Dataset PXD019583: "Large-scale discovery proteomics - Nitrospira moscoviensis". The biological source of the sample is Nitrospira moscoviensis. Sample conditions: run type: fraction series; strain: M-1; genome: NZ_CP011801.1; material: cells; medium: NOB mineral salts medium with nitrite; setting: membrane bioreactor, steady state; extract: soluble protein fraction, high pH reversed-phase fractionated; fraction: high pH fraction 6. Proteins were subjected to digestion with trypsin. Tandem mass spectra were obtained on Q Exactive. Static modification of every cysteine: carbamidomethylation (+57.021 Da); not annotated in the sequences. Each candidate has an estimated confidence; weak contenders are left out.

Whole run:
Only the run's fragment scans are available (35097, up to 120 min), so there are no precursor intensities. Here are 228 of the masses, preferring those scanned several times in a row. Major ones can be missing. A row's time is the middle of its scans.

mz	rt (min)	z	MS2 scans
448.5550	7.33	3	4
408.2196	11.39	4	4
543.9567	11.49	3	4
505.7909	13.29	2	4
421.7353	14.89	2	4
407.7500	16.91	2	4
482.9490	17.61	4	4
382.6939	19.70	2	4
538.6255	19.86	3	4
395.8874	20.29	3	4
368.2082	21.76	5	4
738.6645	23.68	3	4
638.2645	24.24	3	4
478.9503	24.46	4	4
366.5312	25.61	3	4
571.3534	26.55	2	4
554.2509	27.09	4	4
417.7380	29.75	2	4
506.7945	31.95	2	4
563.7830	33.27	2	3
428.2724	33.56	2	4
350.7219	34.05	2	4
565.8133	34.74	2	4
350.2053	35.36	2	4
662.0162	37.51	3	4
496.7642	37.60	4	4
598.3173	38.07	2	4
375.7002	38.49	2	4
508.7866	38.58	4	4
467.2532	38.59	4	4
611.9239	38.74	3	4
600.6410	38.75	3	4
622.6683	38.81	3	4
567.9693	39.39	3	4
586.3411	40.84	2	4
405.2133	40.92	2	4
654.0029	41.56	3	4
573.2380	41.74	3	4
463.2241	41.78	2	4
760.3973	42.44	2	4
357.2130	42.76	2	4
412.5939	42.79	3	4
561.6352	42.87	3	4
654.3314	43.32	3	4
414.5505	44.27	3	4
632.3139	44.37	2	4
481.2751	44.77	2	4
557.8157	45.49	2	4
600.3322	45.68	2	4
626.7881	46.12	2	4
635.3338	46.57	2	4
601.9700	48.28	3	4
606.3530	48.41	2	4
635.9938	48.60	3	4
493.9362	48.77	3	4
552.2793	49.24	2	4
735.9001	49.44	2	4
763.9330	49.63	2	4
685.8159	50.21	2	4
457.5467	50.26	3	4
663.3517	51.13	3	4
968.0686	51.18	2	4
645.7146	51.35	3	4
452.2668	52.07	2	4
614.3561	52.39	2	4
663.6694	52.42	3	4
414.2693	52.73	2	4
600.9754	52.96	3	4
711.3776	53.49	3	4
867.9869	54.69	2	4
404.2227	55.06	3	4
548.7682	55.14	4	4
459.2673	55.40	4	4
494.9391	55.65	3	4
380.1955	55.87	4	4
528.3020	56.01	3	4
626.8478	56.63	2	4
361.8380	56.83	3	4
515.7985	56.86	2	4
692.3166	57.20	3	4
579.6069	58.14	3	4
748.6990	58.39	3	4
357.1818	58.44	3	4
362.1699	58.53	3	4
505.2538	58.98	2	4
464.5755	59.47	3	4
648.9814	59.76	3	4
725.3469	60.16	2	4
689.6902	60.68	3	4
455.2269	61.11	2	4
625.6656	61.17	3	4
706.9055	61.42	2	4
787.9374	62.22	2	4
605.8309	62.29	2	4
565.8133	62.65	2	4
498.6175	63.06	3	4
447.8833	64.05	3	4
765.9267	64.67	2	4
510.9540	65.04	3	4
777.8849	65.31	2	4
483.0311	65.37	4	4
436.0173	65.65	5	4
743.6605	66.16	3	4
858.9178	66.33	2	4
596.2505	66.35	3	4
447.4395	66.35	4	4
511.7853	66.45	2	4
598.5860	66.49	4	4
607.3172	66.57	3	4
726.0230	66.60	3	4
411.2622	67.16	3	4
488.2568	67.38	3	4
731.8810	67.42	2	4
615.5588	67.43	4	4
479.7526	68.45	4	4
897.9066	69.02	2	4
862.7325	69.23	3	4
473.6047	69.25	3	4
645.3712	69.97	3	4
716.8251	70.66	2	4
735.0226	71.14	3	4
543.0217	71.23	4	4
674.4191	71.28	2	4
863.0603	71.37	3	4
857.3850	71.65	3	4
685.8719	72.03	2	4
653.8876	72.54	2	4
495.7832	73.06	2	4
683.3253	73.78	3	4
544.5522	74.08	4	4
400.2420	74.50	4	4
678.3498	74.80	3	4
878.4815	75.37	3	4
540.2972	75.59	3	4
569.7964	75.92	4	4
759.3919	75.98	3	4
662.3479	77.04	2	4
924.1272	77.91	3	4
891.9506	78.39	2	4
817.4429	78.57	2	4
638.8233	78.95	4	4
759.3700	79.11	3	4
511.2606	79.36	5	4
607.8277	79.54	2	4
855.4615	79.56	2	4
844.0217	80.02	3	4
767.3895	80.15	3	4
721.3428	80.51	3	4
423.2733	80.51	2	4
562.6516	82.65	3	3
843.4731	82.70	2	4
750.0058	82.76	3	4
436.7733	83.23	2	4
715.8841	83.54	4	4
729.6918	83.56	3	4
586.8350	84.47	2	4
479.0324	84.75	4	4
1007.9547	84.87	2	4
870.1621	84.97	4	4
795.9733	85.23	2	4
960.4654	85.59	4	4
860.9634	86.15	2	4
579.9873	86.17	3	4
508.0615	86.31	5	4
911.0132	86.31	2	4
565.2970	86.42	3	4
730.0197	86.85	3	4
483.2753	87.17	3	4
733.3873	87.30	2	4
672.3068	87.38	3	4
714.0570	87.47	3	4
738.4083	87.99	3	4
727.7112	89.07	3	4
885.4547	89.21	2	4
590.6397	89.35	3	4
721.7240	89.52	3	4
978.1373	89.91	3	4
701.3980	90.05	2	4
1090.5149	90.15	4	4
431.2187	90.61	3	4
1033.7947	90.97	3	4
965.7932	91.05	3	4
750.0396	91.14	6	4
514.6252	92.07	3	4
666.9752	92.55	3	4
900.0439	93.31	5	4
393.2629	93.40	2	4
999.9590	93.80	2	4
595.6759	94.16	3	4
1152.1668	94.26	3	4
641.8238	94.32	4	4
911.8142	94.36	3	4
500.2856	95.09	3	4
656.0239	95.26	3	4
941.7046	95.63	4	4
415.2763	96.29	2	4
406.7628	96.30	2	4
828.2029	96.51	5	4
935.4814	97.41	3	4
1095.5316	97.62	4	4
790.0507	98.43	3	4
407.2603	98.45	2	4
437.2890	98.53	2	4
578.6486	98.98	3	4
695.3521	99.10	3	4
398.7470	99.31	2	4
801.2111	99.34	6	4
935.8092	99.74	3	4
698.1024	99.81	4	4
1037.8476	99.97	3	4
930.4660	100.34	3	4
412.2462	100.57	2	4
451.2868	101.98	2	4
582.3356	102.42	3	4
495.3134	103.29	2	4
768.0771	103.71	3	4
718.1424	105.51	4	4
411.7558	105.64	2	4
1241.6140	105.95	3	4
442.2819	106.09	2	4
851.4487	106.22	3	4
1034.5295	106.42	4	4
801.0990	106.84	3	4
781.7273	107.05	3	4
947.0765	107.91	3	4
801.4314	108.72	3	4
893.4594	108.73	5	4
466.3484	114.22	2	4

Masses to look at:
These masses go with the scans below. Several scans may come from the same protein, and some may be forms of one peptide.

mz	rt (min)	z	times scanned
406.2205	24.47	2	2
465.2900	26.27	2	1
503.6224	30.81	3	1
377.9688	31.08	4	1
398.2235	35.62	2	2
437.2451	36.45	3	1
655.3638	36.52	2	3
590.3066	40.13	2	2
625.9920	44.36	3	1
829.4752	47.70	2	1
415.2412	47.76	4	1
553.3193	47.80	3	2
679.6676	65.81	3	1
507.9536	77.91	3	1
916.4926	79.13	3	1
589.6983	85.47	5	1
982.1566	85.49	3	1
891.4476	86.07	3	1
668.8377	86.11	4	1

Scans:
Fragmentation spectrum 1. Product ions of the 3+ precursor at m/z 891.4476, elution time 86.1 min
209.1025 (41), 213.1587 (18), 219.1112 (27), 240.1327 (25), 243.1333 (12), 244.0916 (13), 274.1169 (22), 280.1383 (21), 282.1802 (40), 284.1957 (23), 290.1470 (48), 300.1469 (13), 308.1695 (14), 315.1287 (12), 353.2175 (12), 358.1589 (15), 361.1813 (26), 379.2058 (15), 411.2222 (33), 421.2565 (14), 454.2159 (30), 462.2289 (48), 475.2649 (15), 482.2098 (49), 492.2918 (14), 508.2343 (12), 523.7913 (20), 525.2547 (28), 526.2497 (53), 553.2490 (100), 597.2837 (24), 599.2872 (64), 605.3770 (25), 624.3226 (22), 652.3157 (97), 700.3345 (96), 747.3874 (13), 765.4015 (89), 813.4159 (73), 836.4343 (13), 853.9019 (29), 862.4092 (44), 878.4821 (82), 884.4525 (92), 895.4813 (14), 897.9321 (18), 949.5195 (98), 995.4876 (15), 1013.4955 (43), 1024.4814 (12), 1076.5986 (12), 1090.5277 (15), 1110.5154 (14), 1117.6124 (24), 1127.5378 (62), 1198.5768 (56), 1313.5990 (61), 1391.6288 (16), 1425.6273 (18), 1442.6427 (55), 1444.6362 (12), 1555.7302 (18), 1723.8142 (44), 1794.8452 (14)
Explained peaks: 553.2490 b5, 949.5195 b9, 652.3157 b6, 700.3345 y6, 884.4525 y8, 765.4015 b7, 878.4821 b8, 813.4159 y7, 599.2872 y5, 1127.5378 y10, 1313.5990 y12, 1198.5768 y11, 1442.6427 y13, 526.2497 int. PALED, 482.2098 b4, 462.2289 y4, 290.1470 y2, 862.4092 y16^2+, 1723.8142 y16, 1013.4955 y9, 209.1025 int. AH, 282.1802 int. IAP, 411.2222 int. PALE, 454.2159 a4, 853.9019 y16-17^2+, 525.2547 a5, 361.1813 y3, 240.1327 int. APA, 1117.6124 b11, 597.2837 int. PALEDA, 284.1957 int. AVL, 624.3226 a6, 274.1169 b2, 280.1383 int. AHA, 523.7913 b10^2+, 1555.7302 y14, 213.1587 int. VL, 1425.6273 y13-17, 897.9321 y17^2+, 379.2058 int. AHAV, 475.2649 b9^2+, 995.4876 y9-18, 358.1589 int. LED, 1794.8452 y17, 308.1695 int. HAV, 1110.5154 y10-17, 421.2565 int. HAVL, 244.0916 int. NE, 300.1469 y5^2+, 747.3874 b7-18, 243.1333 int. LE, 315.1287 int. ANE, 353.2175 int. IAPA
Candidates, best first:
  SWAHAVLIAPALEDANEALTHTADR: very strong
Source protein: Outer membrane lipoprotein BamD-like domain-containing protein (NITMOv2_2231, A0A0K2GDF4)

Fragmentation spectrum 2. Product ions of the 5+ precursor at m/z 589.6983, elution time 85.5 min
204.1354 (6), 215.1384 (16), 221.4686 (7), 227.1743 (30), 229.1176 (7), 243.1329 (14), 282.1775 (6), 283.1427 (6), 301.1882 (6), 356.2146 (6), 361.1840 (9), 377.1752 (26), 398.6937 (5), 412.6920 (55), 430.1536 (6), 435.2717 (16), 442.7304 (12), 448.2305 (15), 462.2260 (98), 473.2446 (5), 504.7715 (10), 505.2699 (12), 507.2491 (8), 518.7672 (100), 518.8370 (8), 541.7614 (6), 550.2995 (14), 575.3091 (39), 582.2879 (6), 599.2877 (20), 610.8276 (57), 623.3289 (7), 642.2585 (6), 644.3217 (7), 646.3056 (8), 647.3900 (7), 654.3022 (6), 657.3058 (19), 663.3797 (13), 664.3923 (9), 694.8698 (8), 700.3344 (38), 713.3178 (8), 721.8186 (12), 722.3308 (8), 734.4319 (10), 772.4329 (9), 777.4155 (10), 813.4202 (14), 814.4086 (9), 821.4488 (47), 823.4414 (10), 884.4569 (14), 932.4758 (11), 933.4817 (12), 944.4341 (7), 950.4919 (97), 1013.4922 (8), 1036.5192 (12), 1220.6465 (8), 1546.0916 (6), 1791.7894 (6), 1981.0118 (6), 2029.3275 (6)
Explained peaks: 518.7672 b9^2+, 462.2260 y4, 610.8276 b11^2+, 412.6920 b7^2+, 575.3091 b10^2+, 700.3344 y6, 227.1743 int. LI, 377.1752 b6^2+, 599.2877 y5, 657.3058 y12^2+, 215.1384 int. LT, 813.4202 y7, 243.1329 int. LE, 884.4569 y8, 1036.5192 b9, 442.7304 y8^2+, 721.8186 y13^2+, 361.1840 y3, 507.2491 y9^2+, 694.8698 b13^2+, 1220.6465 b11, 1013.4922 y9, 713.3178 y13-17^2+, 644.3217 b18^3+, 282.1775 int. IAP, 430.1536 int. EDAN, 398.6937 y7-17^2+
Candidates, best first:
  DRSWAHAVLIAPALEDANEALTHTADR selected as M+1: very strong
Source protein: Outer membrane lipoprotein BamD-like domain-containing protein (NITMOv2_2231, A0A0K2GDF4)

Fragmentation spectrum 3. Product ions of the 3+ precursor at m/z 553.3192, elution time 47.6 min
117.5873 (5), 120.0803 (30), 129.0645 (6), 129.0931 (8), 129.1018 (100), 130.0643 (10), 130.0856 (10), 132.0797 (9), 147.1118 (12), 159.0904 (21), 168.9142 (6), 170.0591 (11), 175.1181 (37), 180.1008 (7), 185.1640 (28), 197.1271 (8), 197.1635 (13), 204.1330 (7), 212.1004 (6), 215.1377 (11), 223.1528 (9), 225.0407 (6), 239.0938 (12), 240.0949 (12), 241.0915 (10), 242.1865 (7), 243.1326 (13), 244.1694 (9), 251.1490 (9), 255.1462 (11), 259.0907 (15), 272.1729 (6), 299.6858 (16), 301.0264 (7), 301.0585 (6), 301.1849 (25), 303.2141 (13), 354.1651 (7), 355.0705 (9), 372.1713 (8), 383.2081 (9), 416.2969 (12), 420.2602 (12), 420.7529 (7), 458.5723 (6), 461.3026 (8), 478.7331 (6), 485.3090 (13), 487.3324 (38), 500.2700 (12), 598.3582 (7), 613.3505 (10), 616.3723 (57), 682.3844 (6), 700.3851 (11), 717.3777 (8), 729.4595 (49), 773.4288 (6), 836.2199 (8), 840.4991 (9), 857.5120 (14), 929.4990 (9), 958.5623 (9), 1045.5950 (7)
Explained peaks: 616.3723 y5, 729.4595 y6, 487.3324 y4, 175.1181 y1, 299.6858 y5-18^2+, 857.5120 y7, 303.2141 y2, 416.2969 y3, 420.2602 y7-18^2+, 500.2700 b4, 700.3851 b6, 613.3505 b5, 929.4990 b8, 244.1694 y4^2+, 840.4991 y7-17, 958.5623 y8, 420.7529 y7-17^2+, 1045.5950 y9, 242.1865 b2, 598.3582 y5-18
Candidates, best first:
  KIEELSTQLEALKR: very strong
Source protein: Outer membrane lipoprotein BamD-like domain-containing protein (NITMOv2_2231, A0A0K2GDF4)

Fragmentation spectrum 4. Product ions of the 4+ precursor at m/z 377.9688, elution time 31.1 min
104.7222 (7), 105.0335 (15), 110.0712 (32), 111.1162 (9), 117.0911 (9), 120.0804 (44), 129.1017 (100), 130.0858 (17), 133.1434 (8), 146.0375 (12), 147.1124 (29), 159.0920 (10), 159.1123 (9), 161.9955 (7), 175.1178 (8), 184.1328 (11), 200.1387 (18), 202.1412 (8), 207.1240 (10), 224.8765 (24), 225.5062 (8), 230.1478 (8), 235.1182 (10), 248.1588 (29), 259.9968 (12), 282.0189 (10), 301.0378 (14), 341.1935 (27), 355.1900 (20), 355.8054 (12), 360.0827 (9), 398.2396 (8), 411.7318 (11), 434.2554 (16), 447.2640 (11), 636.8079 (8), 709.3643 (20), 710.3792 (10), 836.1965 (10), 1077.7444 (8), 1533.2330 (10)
Explained peaks: 129.1017 y1-18, 120.0804 imm F, 110.0712 imm H, 248.1588 y2, 147.1124 y1, 355.1900 b6^2+, 709.3643 b6, 200.1387 b2, 130.0858 y1-17, 434.2554 y4, 411.7318 b7^2+, 230.1478 y2-18
Candidates, best first:
  AKFQPHLVGPSVTK: strong
Source protein: Uncharacterized protein (NITMOv2_1415, A0A0K2GB78)

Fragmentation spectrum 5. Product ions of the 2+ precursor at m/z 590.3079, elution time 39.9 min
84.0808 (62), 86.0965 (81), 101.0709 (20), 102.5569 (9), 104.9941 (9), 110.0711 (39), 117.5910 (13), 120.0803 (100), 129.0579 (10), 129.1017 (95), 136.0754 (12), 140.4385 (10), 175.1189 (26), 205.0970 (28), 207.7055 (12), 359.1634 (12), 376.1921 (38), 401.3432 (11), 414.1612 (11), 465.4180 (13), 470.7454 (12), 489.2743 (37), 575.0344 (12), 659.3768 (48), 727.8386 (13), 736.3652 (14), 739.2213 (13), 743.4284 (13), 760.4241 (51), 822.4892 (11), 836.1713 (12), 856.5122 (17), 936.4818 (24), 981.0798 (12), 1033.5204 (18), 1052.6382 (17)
Explained peaks: 120.0803 imm F, 86.0965 imm L/I, 760.4241 y8, 659.3768 y7, 376.1921 y4, 489.2743 y5, 205.0970 b2, 175.1189 y1, 101.0709 imm Q, 359.1634 y4-17
Candidates, best first:
  FGSQTGLLGSGR: very strong
Source protein: PDZ domain-containing protein (NITMOv2_3593, A0A0K2GGA6)

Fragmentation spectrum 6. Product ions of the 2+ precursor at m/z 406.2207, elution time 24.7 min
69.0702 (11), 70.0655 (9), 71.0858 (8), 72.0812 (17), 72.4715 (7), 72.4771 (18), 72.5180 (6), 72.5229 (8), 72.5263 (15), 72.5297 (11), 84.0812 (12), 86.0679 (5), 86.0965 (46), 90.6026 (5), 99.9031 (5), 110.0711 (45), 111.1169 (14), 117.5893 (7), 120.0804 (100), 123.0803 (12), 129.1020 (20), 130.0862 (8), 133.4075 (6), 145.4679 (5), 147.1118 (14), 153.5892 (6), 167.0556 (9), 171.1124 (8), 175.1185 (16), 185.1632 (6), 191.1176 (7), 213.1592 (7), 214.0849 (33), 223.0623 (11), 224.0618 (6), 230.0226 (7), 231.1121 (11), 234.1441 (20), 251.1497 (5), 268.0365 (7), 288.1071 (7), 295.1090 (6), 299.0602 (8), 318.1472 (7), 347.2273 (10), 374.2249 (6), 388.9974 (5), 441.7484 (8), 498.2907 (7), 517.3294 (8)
Explained peaks: 120.0804 imm F, 86.0965 imm L/I, 129.1020 y1-18, 234.1441 y2, 72.0812 imm V, 147.1118 y1, 84.0812 imm K-17, 231.1121 b2-64, 347.2273 y3, 517.3294 y5, 130.0862 y1-17, 318.1472 int. M[+15.9949]AV, 295.1090 b2
Candidates, best first:
  FM[+15.9949]AVLSK: very strong
Source protein: Protein TolQ (tolQ, A0A0K2GHI7)

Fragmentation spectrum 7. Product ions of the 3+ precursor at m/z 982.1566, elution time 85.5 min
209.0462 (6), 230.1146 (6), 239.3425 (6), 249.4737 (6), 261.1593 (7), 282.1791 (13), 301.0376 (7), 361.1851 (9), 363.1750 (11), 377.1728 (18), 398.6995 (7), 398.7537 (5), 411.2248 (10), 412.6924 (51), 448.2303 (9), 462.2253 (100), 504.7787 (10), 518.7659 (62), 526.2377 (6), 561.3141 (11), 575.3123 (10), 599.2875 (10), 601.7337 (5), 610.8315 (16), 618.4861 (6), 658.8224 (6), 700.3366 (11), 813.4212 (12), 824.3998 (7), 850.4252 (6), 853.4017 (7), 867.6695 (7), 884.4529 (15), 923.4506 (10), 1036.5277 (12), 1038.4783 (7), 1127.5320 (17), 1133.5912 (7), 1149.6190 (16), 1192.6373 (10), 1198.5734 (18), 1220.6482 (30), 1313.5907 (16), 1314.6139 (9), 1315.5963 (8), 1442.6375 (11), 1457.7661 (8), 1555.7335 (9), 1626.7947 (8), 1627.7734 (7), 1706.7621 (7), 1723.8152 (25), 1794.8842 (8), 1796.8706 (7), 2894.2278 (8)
Explained peaks: 462.2253 y4, 518.7659 b9^2+, 412.6924 b7^2+, 1220.6482 b11, 1723.8152 y16, 377.1728 b6^2+, 1198.5734 y11, 1127.5320 y10, 610.8315 b11^2+, 1149.6190 b10, 1313.5907 y12, 884.4529 y8, 282.1791 int. IAP, 813.4212 y7, 1036.5277 b9, 700.3366 y6, 1442.6375 y13, 923.4506 b8, 411.2248 int. PALE, 599.2875 y5, 575.3123 b10^2+, 1555.7335 y14, 361.1851 y3, 1794.8842 y17, 1626.7947 y15, 398.6995 y7-17^2+, 853.4017 y16-18^2+
Candidates, best first:
  DRSWAHAVLIAPALEDANEALTHTADR selected as M+1: very strong
Source protein: Outer membrane lipoprotein BamD-like domain-containing protein (NITMOv2_2231, A0A0K2GDF4)

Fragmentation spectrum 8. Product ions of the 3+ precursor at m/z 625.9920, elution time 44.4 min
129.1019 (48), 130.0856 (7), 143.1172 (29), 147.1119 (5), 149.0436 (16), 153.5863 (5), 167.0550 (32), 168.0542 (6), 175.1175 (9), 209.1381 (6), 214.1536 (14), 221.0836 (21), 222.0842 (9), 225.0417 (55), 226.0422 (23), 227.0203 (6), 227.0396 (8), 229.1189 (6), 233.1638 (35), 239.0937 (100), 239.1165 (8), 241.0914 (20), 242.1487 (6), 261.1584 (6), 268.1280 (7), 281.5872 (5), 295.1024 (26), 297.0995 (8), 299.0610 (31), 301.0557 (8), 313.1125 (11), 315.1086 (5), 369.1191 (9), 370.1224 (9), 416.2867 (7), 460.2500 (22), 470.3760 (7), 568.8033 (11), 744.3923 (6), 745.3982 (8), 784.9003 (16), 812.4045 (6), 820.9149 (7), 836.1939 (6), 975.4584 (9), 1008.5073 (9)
Explained peaks: 233.1638 a2, 460.2500 y4, 975.4584 y8, 175.1175 y1, 812.4045 y7, 744.3923 y13^2+, 261.1584 b2
Candidates, best first:
  FIQGVIDKYNHTPTSR: strong
Source protein: Putative Leu/Ile/Val-binding protein, periplasmic-binding component of ABC transport system (NITMOv2_0197, A0A0K2G7P8)

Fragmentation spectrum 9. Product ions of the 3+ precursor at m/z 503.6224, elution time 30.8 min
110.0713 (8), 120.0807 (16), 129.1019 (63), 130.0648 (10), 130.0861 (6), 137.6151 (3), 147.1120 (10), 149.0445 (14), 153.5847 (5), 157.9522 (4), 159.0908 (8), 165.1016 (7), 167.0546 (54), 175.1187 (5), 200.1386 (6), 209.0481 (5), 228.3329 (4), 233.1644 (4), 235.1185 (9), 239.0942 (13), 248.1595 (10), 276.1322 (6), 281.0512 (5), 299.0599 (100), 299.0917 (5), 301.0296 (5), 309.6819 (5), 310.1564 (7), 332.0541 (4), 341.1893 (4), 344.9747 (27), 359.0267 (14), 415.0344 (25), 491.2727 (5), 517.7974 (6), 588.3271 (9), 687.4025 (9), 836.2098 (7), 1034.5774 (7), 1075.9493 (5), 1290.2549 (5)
Same neutral mass as scan 4, at another charge and at about the same time. The peaks in common include scan 4's b2, y1 and y2.
Explained peaks: 129.1019 y1-18, 120.0807 imm F, 147.1120 y1, 248.1595 y2, 588.3271 y6, 687.4025 y7, 110.0713 imm H, 165.1016 b3-18^2+, 517.7974 y10^2+, 200.1386 b2, 130.0861 y1-17
Candidates, best first:
  AKFQPHLVGPSVTK: strong
Source protein: Uncharacterized protein (NITMOv2_1415, A0A0K2GB78)

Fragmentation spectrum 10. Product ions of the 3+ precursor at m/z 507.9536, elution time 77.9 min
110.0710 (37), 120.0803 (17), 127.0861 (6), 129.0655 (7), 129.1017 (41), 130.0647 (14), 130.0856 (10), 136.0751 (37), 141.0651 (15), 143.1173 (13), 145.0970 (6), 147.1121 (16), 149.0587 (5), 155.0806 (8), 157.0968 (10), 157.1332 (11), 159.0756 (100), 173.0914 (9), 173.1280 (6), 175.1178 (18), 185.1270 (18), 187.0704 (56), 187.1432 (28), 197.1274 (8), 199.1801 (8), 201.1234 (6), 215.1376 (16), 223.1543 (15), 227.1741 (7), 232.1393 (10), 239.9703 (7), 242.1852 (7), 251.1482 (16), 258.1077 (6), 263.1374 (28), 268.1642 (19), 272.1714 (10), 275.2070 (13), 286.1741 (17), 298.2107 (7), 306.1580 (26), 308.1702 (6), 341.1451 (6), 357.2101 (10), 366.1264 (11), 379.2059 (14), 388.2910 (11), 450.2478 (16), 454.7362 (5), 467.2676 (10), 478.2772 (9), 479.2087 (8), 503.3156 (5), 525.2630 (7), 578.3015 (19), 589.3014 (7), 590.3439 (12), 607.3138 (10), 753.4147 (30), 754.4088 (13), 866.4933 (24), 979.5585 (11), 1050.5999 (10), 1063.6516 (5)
Explained peaks: 159.0756 a2, 187.0704 b2, 129.1017 y1-18, 136.0751 imm Y, 753.4147 y6, 866.4933 y7, 268.1642 int. ATL-18, 286.1741 int. ATL, 147.1121 y1, 275.2070 y2, 590.3439 y5, 388.2910 y3, 366.1264 int. YSD, 130.0856 y1-17, 357.2101 int. DLK, 479.2087 int. LYSD, 298.2107 int. LAL, 525.2630 b6-18, 258.1077 b3, 341.1451 b4-18, 503.3156 y4
Candidates, best first:
  DAATLALLYSDLKK: very strong
Source protein: NFACT RNA-binding domain-containing protein (NITMOv2_3667, A0A0K2GGU2)

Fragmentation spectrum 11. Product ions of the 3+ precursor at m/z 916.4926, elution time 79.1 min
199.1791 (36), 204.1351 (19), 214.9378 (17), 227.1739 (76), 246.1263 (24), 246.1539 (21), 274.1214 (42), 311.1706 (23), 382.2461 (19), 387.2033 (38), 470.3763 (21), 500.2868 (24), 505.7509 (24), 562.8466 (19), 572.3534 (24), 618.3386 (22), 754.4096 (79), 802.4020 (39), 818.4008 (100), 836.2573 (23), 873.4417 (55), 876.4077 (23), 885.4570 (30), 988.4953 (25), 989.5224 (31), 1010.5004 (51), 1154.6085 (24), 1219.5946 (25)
Explained peaks: 873.4417 y8, 1010.5004 y9, 802.4020 y7, 989.5224 y17^2+, 505.7509 y9^2+, 572.3534 y5
Candidates, best first:
  AKLDEVLKEQ[+0.9840]VIQLQHADDANVLR selected as M+1: very weak
  AKLDEVLKEQVIQ[+0.9840]LQHADDANVLR selected as M+1: very weak
  AKLDEVLKEQVIQLQ[+0.9840]HADDANVLR selected as M+1: very weak
Source protein: PDZ domain-containing protein (NITMOv2_3593, A0A0K2GGA6), if the peptide is right

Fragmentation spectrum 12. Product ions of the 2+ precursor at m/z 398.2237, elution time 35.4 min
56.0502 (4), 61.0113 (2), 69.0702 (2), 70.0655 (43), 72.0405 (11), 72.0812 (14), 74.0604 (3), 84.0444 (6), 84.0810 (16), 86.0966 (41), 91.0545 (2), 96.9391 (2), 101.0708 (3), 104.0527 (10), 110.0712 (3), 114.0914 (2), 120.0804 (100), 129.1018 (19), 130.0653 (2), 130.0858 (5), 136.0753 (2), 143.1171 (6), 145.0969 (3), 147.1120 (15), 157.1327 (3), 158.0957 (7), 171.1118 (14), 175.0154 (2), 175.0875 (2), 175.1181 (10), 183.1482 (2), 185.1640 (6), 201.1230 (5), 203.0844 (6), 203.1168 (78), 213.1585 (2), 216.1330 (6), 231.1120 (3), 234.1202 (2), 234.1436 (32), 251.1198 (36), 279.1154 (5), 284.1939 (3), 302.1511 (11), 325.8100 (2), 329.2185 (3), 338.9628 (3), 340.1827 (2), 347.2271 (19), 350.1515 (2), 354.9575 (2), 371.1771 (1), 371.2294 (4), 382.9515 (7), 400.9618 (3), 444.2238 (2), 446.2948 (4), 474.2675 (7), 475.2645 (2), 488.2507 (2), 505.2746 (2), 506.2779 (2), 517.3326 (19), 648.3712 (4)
Compared with scan 6, the neutral mass is about 15.99 Da lighter. The peaks in common include that scan's y1, y2, y3 and y5. Shifted by that mass: scan 6's b2 to 279.1154.
Explained peaks: 120.0804 imm F, 86.0966 imm L/I, 251.1198 a2, 234.1436 y2, 517.3326 y5, 347.2271 y3, 129.1018 y1-18, 84.0810 imm K-17, 147.1120 y1, 171.1118 int. AV, 72.0812 imm V, 302.1511 int. MAV, 104.0527 imm M, 216.1330 y2-18, 143.1171 int. AV-28, 203.0844 int. MA, 185.1640 int. VL-28, 130.0858 y1-17, 201.1230 int. LS, 279.1154 b2, 446.2948 y4, 371.2294 int. AVLS, 648.3712 y6, 284.1939 int. AVL, 329.2185 y3-18, 213.1585 int. VL, 175.0875 int. MA-28, 350.1515 b3
Candidates, best first:
  FMAVLSK: very strong
Source protein: Protein TolQ (tolQ, A0A0K2GHI7)

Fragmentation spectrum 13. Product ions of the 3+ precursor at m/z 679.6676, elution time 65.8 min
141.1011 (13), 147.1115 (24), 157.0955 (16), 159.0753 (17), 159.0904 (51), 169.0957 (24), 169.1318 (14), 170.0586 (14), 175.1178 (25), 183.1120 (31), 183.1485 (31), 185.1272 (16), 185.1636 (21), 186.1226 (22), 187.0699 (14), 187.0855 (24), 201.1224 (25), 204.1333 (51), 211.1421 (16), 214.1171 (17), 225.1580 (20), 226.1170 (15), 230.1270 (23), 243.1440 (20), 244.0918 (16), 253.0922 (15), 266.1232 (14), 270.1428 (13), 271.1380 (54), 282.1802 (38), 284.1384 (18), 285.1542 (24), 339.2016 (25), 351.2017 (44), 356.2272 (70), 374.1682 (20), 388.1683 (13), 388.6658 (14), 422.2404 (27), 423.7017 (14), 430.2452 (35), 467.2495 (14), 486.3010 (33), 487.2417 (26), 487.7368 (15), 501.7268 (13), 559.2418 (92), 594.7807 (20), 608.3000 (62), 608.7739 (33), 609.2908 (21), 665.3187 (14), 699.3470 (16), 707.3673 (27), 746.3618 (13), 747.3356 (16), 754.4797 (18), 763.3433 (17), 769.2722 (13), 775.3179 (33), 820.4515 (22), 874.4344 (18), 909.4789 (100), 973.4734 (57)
Explained peaks: 559.2418 b9^2+, 608.3000 y6, 159.0904 imm W, 204.1333 y2, 351.2017 y3, 775.3179 b6, 608.7739 b10^2+, 422.2404 y4, 707.3673 y7, 147.1115 y1, 230.1270 a2, 186.1226 y2-18, 820.4515 y8, 665.3187 b11^2+, 388.1683 b6^2+, 501.7268 b8^2+
Candidates, best first:
  AWDHQHVQDVLVGEAFGK selected as M+1: very strong
Source protein: Putative Leu/Ile/Val-binding protein, periplasmic-binding component of ABC transport system (NITMOv2_0197, A0A0K2G7P8)

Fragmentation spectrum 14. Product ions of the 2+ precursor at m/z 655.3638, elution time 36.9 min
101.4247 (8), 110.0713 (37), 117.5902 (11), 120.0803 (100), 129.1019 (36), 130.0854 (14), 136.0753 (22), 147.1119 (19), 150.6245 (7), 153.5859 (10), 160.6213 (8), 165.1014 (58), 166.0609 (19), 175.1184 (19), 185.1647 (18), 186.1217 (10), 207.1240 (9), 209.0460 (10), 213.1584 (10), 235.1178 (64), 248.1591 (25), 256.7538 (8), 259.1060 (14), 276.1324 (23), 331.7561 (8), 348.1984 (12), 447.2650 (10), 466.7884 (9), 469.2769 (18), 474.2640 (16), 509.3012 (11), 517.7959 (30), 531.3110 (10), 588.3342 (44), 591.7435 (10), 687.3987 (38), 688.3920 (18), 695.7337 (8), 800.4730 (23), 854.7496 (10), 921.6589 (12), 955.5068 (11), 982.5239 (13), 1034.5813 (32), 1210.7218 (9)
Compared with scan 9, the neutral mass is about 199.13 Da lighter. The peaks in common include scan 9's y1, y2, y6, y7 and y10^2+.
Explained peaks: 120.0803 imm F, 235.1178 int. PH, 588.3342 y6, 687.3987 y7, 110.0713 imm H, 129.1019 y1-18, 1034.5813 y10, 517.7959 y10^2+, 248.1591 y2, 800.4730 y8, 276.1324 b2, 147.1119 y1, 185.1647 int. LV-28, 469.2769 y9^2+, 130.0854 y1-17, 259.1060 b2-17, 348.1984 int. PHL, 531.3110 y5, 213.1584 int. LV, 447.2650 int. PHLV, 207.1240 int. PH-28
Candidates, best first:
  FQPHLVGPSVTK: very strong
Source protein: Uncharacterized protein (NITMOv2_1415, A0A0K2GB78)

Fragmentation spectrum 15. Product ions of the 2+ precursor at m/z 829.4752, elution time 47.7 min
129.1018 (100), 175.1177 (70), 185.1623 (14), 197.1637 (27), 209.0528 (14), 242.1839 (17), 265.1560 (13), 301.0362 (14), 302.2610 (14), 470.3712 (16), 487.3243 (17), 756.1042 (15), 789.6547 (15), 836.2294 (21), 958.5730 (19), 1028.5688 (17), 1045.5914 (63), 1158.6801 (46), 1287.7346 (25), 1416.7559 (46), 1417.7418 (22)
The same neutral mass as scan 3, in a different charge state and at about the same time. Recurring here: that scan's b2, y1, y4, y8 and y9.
Explained peaks: 175.1177 y1, 1045.5914 y9, 1158.6801 y10, 1416.7559 y12, 1287.7346 y11, 958.5730 y8, 487.3243 y4, 242.1839 b2, 1028.5688 y9-17
Candidates, best first:
  KIEELSTQLEALKR: strong
Source protein: Outer membrane lipoprotein BamD-like domain-containing protein (NITMOv2_2231, A0A0K2GDF4)

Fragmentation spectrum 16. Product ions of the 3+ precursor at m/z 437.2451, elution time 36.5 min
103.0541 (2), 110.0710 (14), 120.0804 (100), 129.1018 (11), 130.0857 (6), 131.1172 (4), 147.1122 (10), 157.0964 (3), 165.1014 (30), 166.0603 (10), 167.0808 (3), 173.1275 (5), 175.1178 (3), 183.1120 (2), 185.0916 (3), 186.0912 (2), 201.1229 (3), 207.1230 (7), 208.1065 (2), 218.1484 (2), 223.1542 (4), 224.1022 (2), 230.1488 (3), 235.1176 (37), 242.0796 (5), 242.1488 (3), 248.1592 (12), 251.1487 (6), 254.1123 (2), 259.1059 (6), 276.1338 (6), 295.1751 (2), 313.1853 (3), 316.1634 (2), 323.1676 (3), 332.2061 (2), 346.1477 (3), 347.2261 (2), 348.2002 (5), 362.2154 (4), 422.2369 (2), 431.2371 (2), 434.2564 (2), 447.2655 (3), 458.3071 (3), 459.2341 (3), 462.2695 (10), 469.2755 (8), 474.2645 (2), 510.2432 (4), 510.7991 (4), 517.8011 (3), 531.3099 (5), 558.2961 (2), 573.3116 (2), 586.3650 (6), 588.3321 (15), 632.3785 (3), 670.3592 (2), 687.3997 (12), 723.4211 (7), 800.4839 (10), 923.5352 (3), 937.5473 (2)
Same neutral mass as scan 14, in a different charge state and at about the same time. Shared peaks include scan 14's y1, y2, y5, y6, y7, y8, y9^2+ and y10^2+.
Explained peaks: 120.0804 imm F, 235.1176 int. PH, 588.3321 y6, 110.0710 imm H, 248.1592 y2, 687.3997 y7, 129.1018 y1-18, 800.4839 y8, 147.1122 y1, 469.2755 y9^2+, 207.1230 int. PH-28, 130.0857 y1-17, 251.1487 int. HL, 276.1338 b2, 259.1059 b2-17, 531.3099 y5, 348.2002 int. PHL, 223.1542 int. HL-28, 510.2432 b4, 185.0916 int. PS, 230.1488 y2-18, 517.8011 y10^2+, 157.0964 int. VG, 167.0808 int. PS-18, 447.2655 int. PHLV, 313.1853 y9^3+, 937.5473 y9, 347.2261 y3, 434.2564 y4, 573.3116 b11-18^2+, 431.2371 parent-18^3+
Candidates, best first:
  FQPHLVGPSVTK: very strong
Source protein: Uncharacterized protein (NITMOv2_1415, A0A0K2GB78)
Probable second peptide in the scan: LSSPSLHQALVR, charge 3, m/z 436.58; its peaks: 175.1178 y1, 201.1229 b2, 458.3071 y4, 586.3650 y5, 723.4211 y6, 923.5352 y8

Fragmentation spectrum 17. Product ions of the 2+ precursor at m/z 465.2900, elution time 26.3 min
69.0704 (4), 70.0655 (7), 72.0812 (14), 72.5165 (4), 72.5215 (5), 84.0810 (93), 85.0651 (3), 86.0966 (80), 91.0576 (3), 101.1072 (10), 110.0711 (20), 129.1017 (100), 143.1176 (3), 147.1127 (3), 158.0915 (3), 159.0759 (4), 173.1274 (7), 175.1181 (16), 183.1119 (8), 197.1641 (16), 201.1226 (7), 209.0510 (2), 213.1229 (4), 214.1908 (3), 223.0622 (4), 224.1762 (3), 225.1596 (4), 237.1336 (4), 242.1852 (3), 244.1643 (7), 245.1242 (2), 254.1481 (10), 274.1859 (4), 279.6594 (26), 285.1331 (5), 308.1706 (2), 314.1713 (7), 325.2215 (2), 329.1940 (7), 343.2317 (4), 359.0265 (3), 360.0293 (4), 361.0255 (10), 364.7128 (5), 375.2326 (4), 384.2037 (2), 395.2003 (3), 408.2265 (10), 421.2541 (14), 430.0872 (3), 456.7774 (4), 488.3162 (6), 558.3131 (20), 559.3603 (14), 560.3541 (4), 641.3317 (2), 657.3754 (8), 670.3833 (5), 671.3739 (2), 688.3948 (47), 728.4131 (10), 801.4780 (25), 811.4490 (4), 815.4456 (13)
Explained peaks: 84.0810 imm K-17, 86.0966 imm L/I, 688.3948 y6, 801.4780 y7, 175.1181 y1, 101.1072 a1, 314.1713 int. IEA, 488.3162 y4, 670.3833 y6-18, 225.1596 b2-17, 375.2326 y3, 456.7774 parent-17^2+, 213.1229 b4-17^2+, 343.2317 a3, 224.1762 b2-18, 158.0915 y1-17, 242.1852 b2, 214.1908 a2, 671.3739 y6-17, 245.1242 y2-17
Candidates, best first:
  KIEALLSR: very strong
Source protein: Outer membrane lipoprotein BamD-like domain-containing protein (NITMOv2_2231, A0A0K2GDF4)
Probable second peptide in the scan: ISAVHFVR, charge 2, m/z 464.77; its peaks: 201.1226 b2, 274.1859 y2, 421.2541 y3, 558.3131 y4, 657.3754 y5, 728.4131 y6, 815.4456 y7

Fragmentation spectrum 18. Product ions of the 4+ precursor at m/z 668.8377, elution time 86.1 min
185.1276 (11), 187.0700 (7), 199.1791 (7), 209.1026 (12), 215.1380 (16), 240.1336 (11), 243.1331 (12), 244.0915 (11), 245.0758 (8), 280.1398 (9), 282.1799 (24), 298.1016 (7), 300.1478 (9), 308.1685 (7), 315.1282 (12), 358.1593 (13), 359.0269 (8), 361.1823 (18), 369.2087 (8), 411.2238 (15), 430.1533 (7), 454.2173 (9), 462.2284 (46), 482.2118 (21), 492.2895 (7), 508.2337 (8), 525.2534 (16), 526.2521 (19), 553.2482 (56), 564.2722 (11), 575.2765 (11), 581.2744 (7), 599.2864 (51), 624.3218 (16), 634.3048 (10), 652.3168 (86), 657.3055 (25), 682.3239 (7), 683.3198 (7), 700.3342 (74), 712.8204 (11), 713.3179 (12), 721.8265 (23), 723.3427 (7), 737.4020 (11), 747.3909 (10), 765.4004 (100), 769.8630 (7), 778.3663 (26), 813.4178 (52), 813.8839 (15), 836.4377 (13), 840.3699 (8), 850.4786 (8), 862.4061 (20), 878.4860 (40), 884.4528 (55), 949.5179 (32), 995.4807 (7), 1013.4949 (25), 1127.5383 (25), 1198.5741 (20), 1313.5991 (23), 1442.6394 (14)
The same neutral mass as scan 1, in a different charge state and at about the same time. The peaks in common include that scan's y7, y8, y9, y10, y11, y12, y13 and y16^2+.
Explained peaks: 765.4004 b7, 652.3168 b6, 700.3342 y6, 553.2482 b5, 884.4528 y8, 813.4178 y7, 599.2864 y5, 462.2284 y4, 878.4860 b8, 949.5179 b9, 778.3663 y14^2+, 1013.4949 y9, 657.3055 y12^2+, 1127.5383 y10, 282.1799 int. IAP, 1313.5991 y12, 721.8265 y13^2+, 482.2118 b4, 862.4061 y16^2+, 1198.5741 y11, 361.1823 y3, 624.3218 a6, 525.2534 a5, 215.1380 int. LT, 411.2238 int. PALE, 813.8839 y15^2+, 1442.6394 y13, 358.1593 int. LED, 315.1282 int. ANE, 243.1331 int. LE, 713.3179 y13-17^2+, 209.1026 int. AH, 185.1276 int. IA, 575.2765 y16^3+, 240.1336 int. APA, 244.0915 int. NE, 712.8204 y13-18^2+, 737.4020 a7, 564.2722 y10^2+, 747.3909 b7-18, 634.3048 b6-18, 280.1398 int. AHA, 454.2173 a4, 300.1478 y5^2+, 245.0758 int. ED, 308.1685 int. HAV, 430.1533 int. EDAN, 682.3239 y6-18, 581.2744 y5-18, 187.0700 int. DA, 995.4807 y9-18
Candidates, best first:
  SWAHAVLIAPALEDANEALTHTADR: very strong
Source protein: Outer membrane lipoprotein BamD-like domain-containing protein (NITMOv2_2231, A0A0K2GDF4)

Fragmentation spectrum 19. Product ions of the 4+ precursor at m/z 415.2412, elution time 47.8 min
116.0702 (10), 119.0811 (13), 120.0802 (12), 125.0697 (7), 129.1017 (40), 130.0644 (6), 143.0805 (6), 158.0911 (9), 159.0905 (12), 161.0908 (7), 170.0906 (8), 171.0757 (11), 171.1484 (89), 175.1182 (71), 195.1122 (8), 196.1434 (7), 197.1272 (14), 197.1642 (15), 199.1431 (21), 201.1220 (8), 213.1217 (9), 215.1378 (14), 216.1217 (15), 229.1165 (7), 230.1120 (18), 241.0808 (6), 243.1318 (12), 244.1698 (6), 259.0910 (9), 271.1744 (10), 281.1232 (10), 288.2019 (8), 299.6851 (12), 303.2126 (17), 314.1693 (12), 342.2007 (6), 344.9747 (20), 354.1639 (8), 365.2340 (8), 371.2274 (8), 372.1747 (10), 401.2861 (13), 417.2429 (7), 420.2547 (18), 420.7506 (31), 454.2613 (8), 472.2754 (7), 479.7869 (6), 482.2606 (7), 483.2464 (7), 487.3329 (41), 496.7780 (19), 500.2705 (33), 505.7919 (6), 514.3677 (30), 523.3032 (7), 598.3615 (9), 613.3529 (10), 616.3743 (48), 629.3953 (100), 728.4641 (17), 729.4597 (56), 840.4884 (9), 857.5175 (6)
Same neutral mass as scan 3, at another charge and at about the same time. Recurring here: scan 3's b5, y1, y2, y4, y4^2+, y5, y6 and y7.
Explained peaks: 175.1182 y1, 729.4597 y6, 616.3743 y5, 487.3329 y4, 500.2705 b4, 420.7506 y7-17^2+, 420.2547 y7-18^2+, 303.2126 y2, 299.6851 y5-18^2+, 613.3529 b5, 372.1747 int. IEE, 840.4884 y7-17, 598.3615 y5-18, 158.0911 y1-17, 371.2274 b3, 354.1639 int. IEE-18, 365.2340 y6^2+, 472.2754 a4, 482.2606 b4-18, 483.2464 b4-17, 523.3032 y9^2+, 479.7869 y8^2+, 857.5175 y7, 244.1698 y4^2+
Candidates, best first:
  KIEELSTQLEALKR: very strong
Source protein: Outer membrane lipoprotein BamD-like domain-containing protein (NITMOv2_2231, A0A0K2GDF4)
Probable second peptide in the scan: VVDLILR, charge 2, m/z 414.27; its peaks: 199.1431 b2, 288.2019 y2, 314.1693 b3, 401.2861 y3, 514.3677 y4, 629.3953 y5, 728.4641 y6

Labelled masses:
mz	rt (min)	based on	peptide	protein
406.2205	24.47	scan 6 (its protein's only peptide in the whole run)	FM[+15.9949]AVLSK	tolQ (rests on one peptide)
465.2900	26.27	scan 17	KIEALLSR	Outer membrane lipoprotein BamD-like domain-containing protein (A0A0K2GDF4)
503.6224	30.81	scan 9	AKFQPHLVGPSVTK	Uncharacterized protein (A0A0K2GB78)
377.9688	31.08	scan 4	AKFQPHLVGPSVTK	Uncharacterized protein (A0A0K2GB78)
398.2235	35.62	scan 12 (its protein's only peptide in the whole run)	FMAVLSK	tolQ (rests on one peptide)
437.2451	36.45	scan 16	FQPHLVGPSVTK	Uncharacterized protein (A0A0K2GB78)
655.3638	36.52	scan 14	FQPHLVGPSVTK	Uncharacterized protein (A0A0K2GB78)
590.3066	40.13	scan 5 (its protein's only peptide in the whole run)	FGSQTGLLGSGR	PDZ domain-containing protein (A0A0K2GGA6) (rests on one peptide)
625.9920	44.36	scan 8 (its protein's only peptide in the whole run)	FIQGVIDKYNHTPTSR	Putative Leu/Ile/Val-binding protein, periplasmic-binding component of ABC transport system (A0A0K2G7P8) (rests on one peptide)
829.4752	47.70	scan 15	KIEELSTQLEALKR	Outer membrane lipoprotein BamD-like domain-containing protein (A0A0K2GDF4)
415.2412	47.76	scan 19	KIEELSTQLEALKR	Outer membrane lipoprotein BamD-like domain-containing protein (A0A0K2GDF4)
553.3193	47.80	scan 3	KIEELSTQLEALKR	Outer membrane lipoprotein BamD-like domain-containing protein (A0A0K2GDF4)
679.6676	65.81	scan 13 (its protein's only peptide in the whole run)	AWDHQHVQDVLVGEAFGK selected as M+1	Putative Leu/Ile/Val-binding protein, periplasmic-binding component of ABC transport system (A0A0K2G7P8) (rests on one peptide)
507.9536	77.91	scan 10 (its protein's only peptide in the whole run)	DAATLALLYSDLKK	NFACT RNA-binding domain-containing protein (A0A0K2GGU2) (rests on one peptide)
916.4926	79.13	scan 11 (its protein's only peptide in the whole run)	AKLDEVLKEQ[+0.9840]VIQLQHADDANVLR selected as M+1 (only a guess)	PDZ domain-containing protein (A0A0K2GGA6), if the peptide is right (rests on one peptide)
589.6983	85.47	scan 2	DRSWAHAVLIAPALEDANEALTHTADR selected as M+1	Outer membrane lipoprotein BamD-like domain-containing protein (A0A0K2GDF4)
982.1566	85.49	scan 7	DRSWAHAVLIAPALEDANEALTHTADR selected as M+1	Outer membrane lipoprotein BamD-like domain-containing protein (A0A0K2GDF4)
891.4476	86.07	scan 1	SWAHAVLIAPALEDANEALTHTADR	Outer membrane lipoprotein BamD-like domain-containing protein (A0A0K2GDF4)
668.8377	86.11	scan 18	SWAHAVLIAPALEDANEALTHTADR	Outer membrane lipoprotein BamD-like domain-containing protein (A0A0K2GDF4)

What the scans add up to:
- Scans 1, 2, 3, 7, 15, 17, 18 and 19: 4 peptides of Outer membrane lipoprotein BamD-like domain-containing protein (NITMOv2_2231, A0A0K2GDF4). These scans cover residues 116-142, 181-188 and 214-227 of its 254 residues.
- Scans 4, 9, 14 and 16: 2 peptides of Uncharacterized protein (NITMOv2_1415, A0A0K2GB78). These scans cover residues 82-95 of its 152 residues.
- Scans 8 and 13: 2 peptides of Putative Leu/Ile/Val-binding protein, periplasmic-binding component of ABC transport system (NITMOv2_0197, A0A0K2G7P8). These scans cover residues 305-320 and 367-384 of its 413 residues.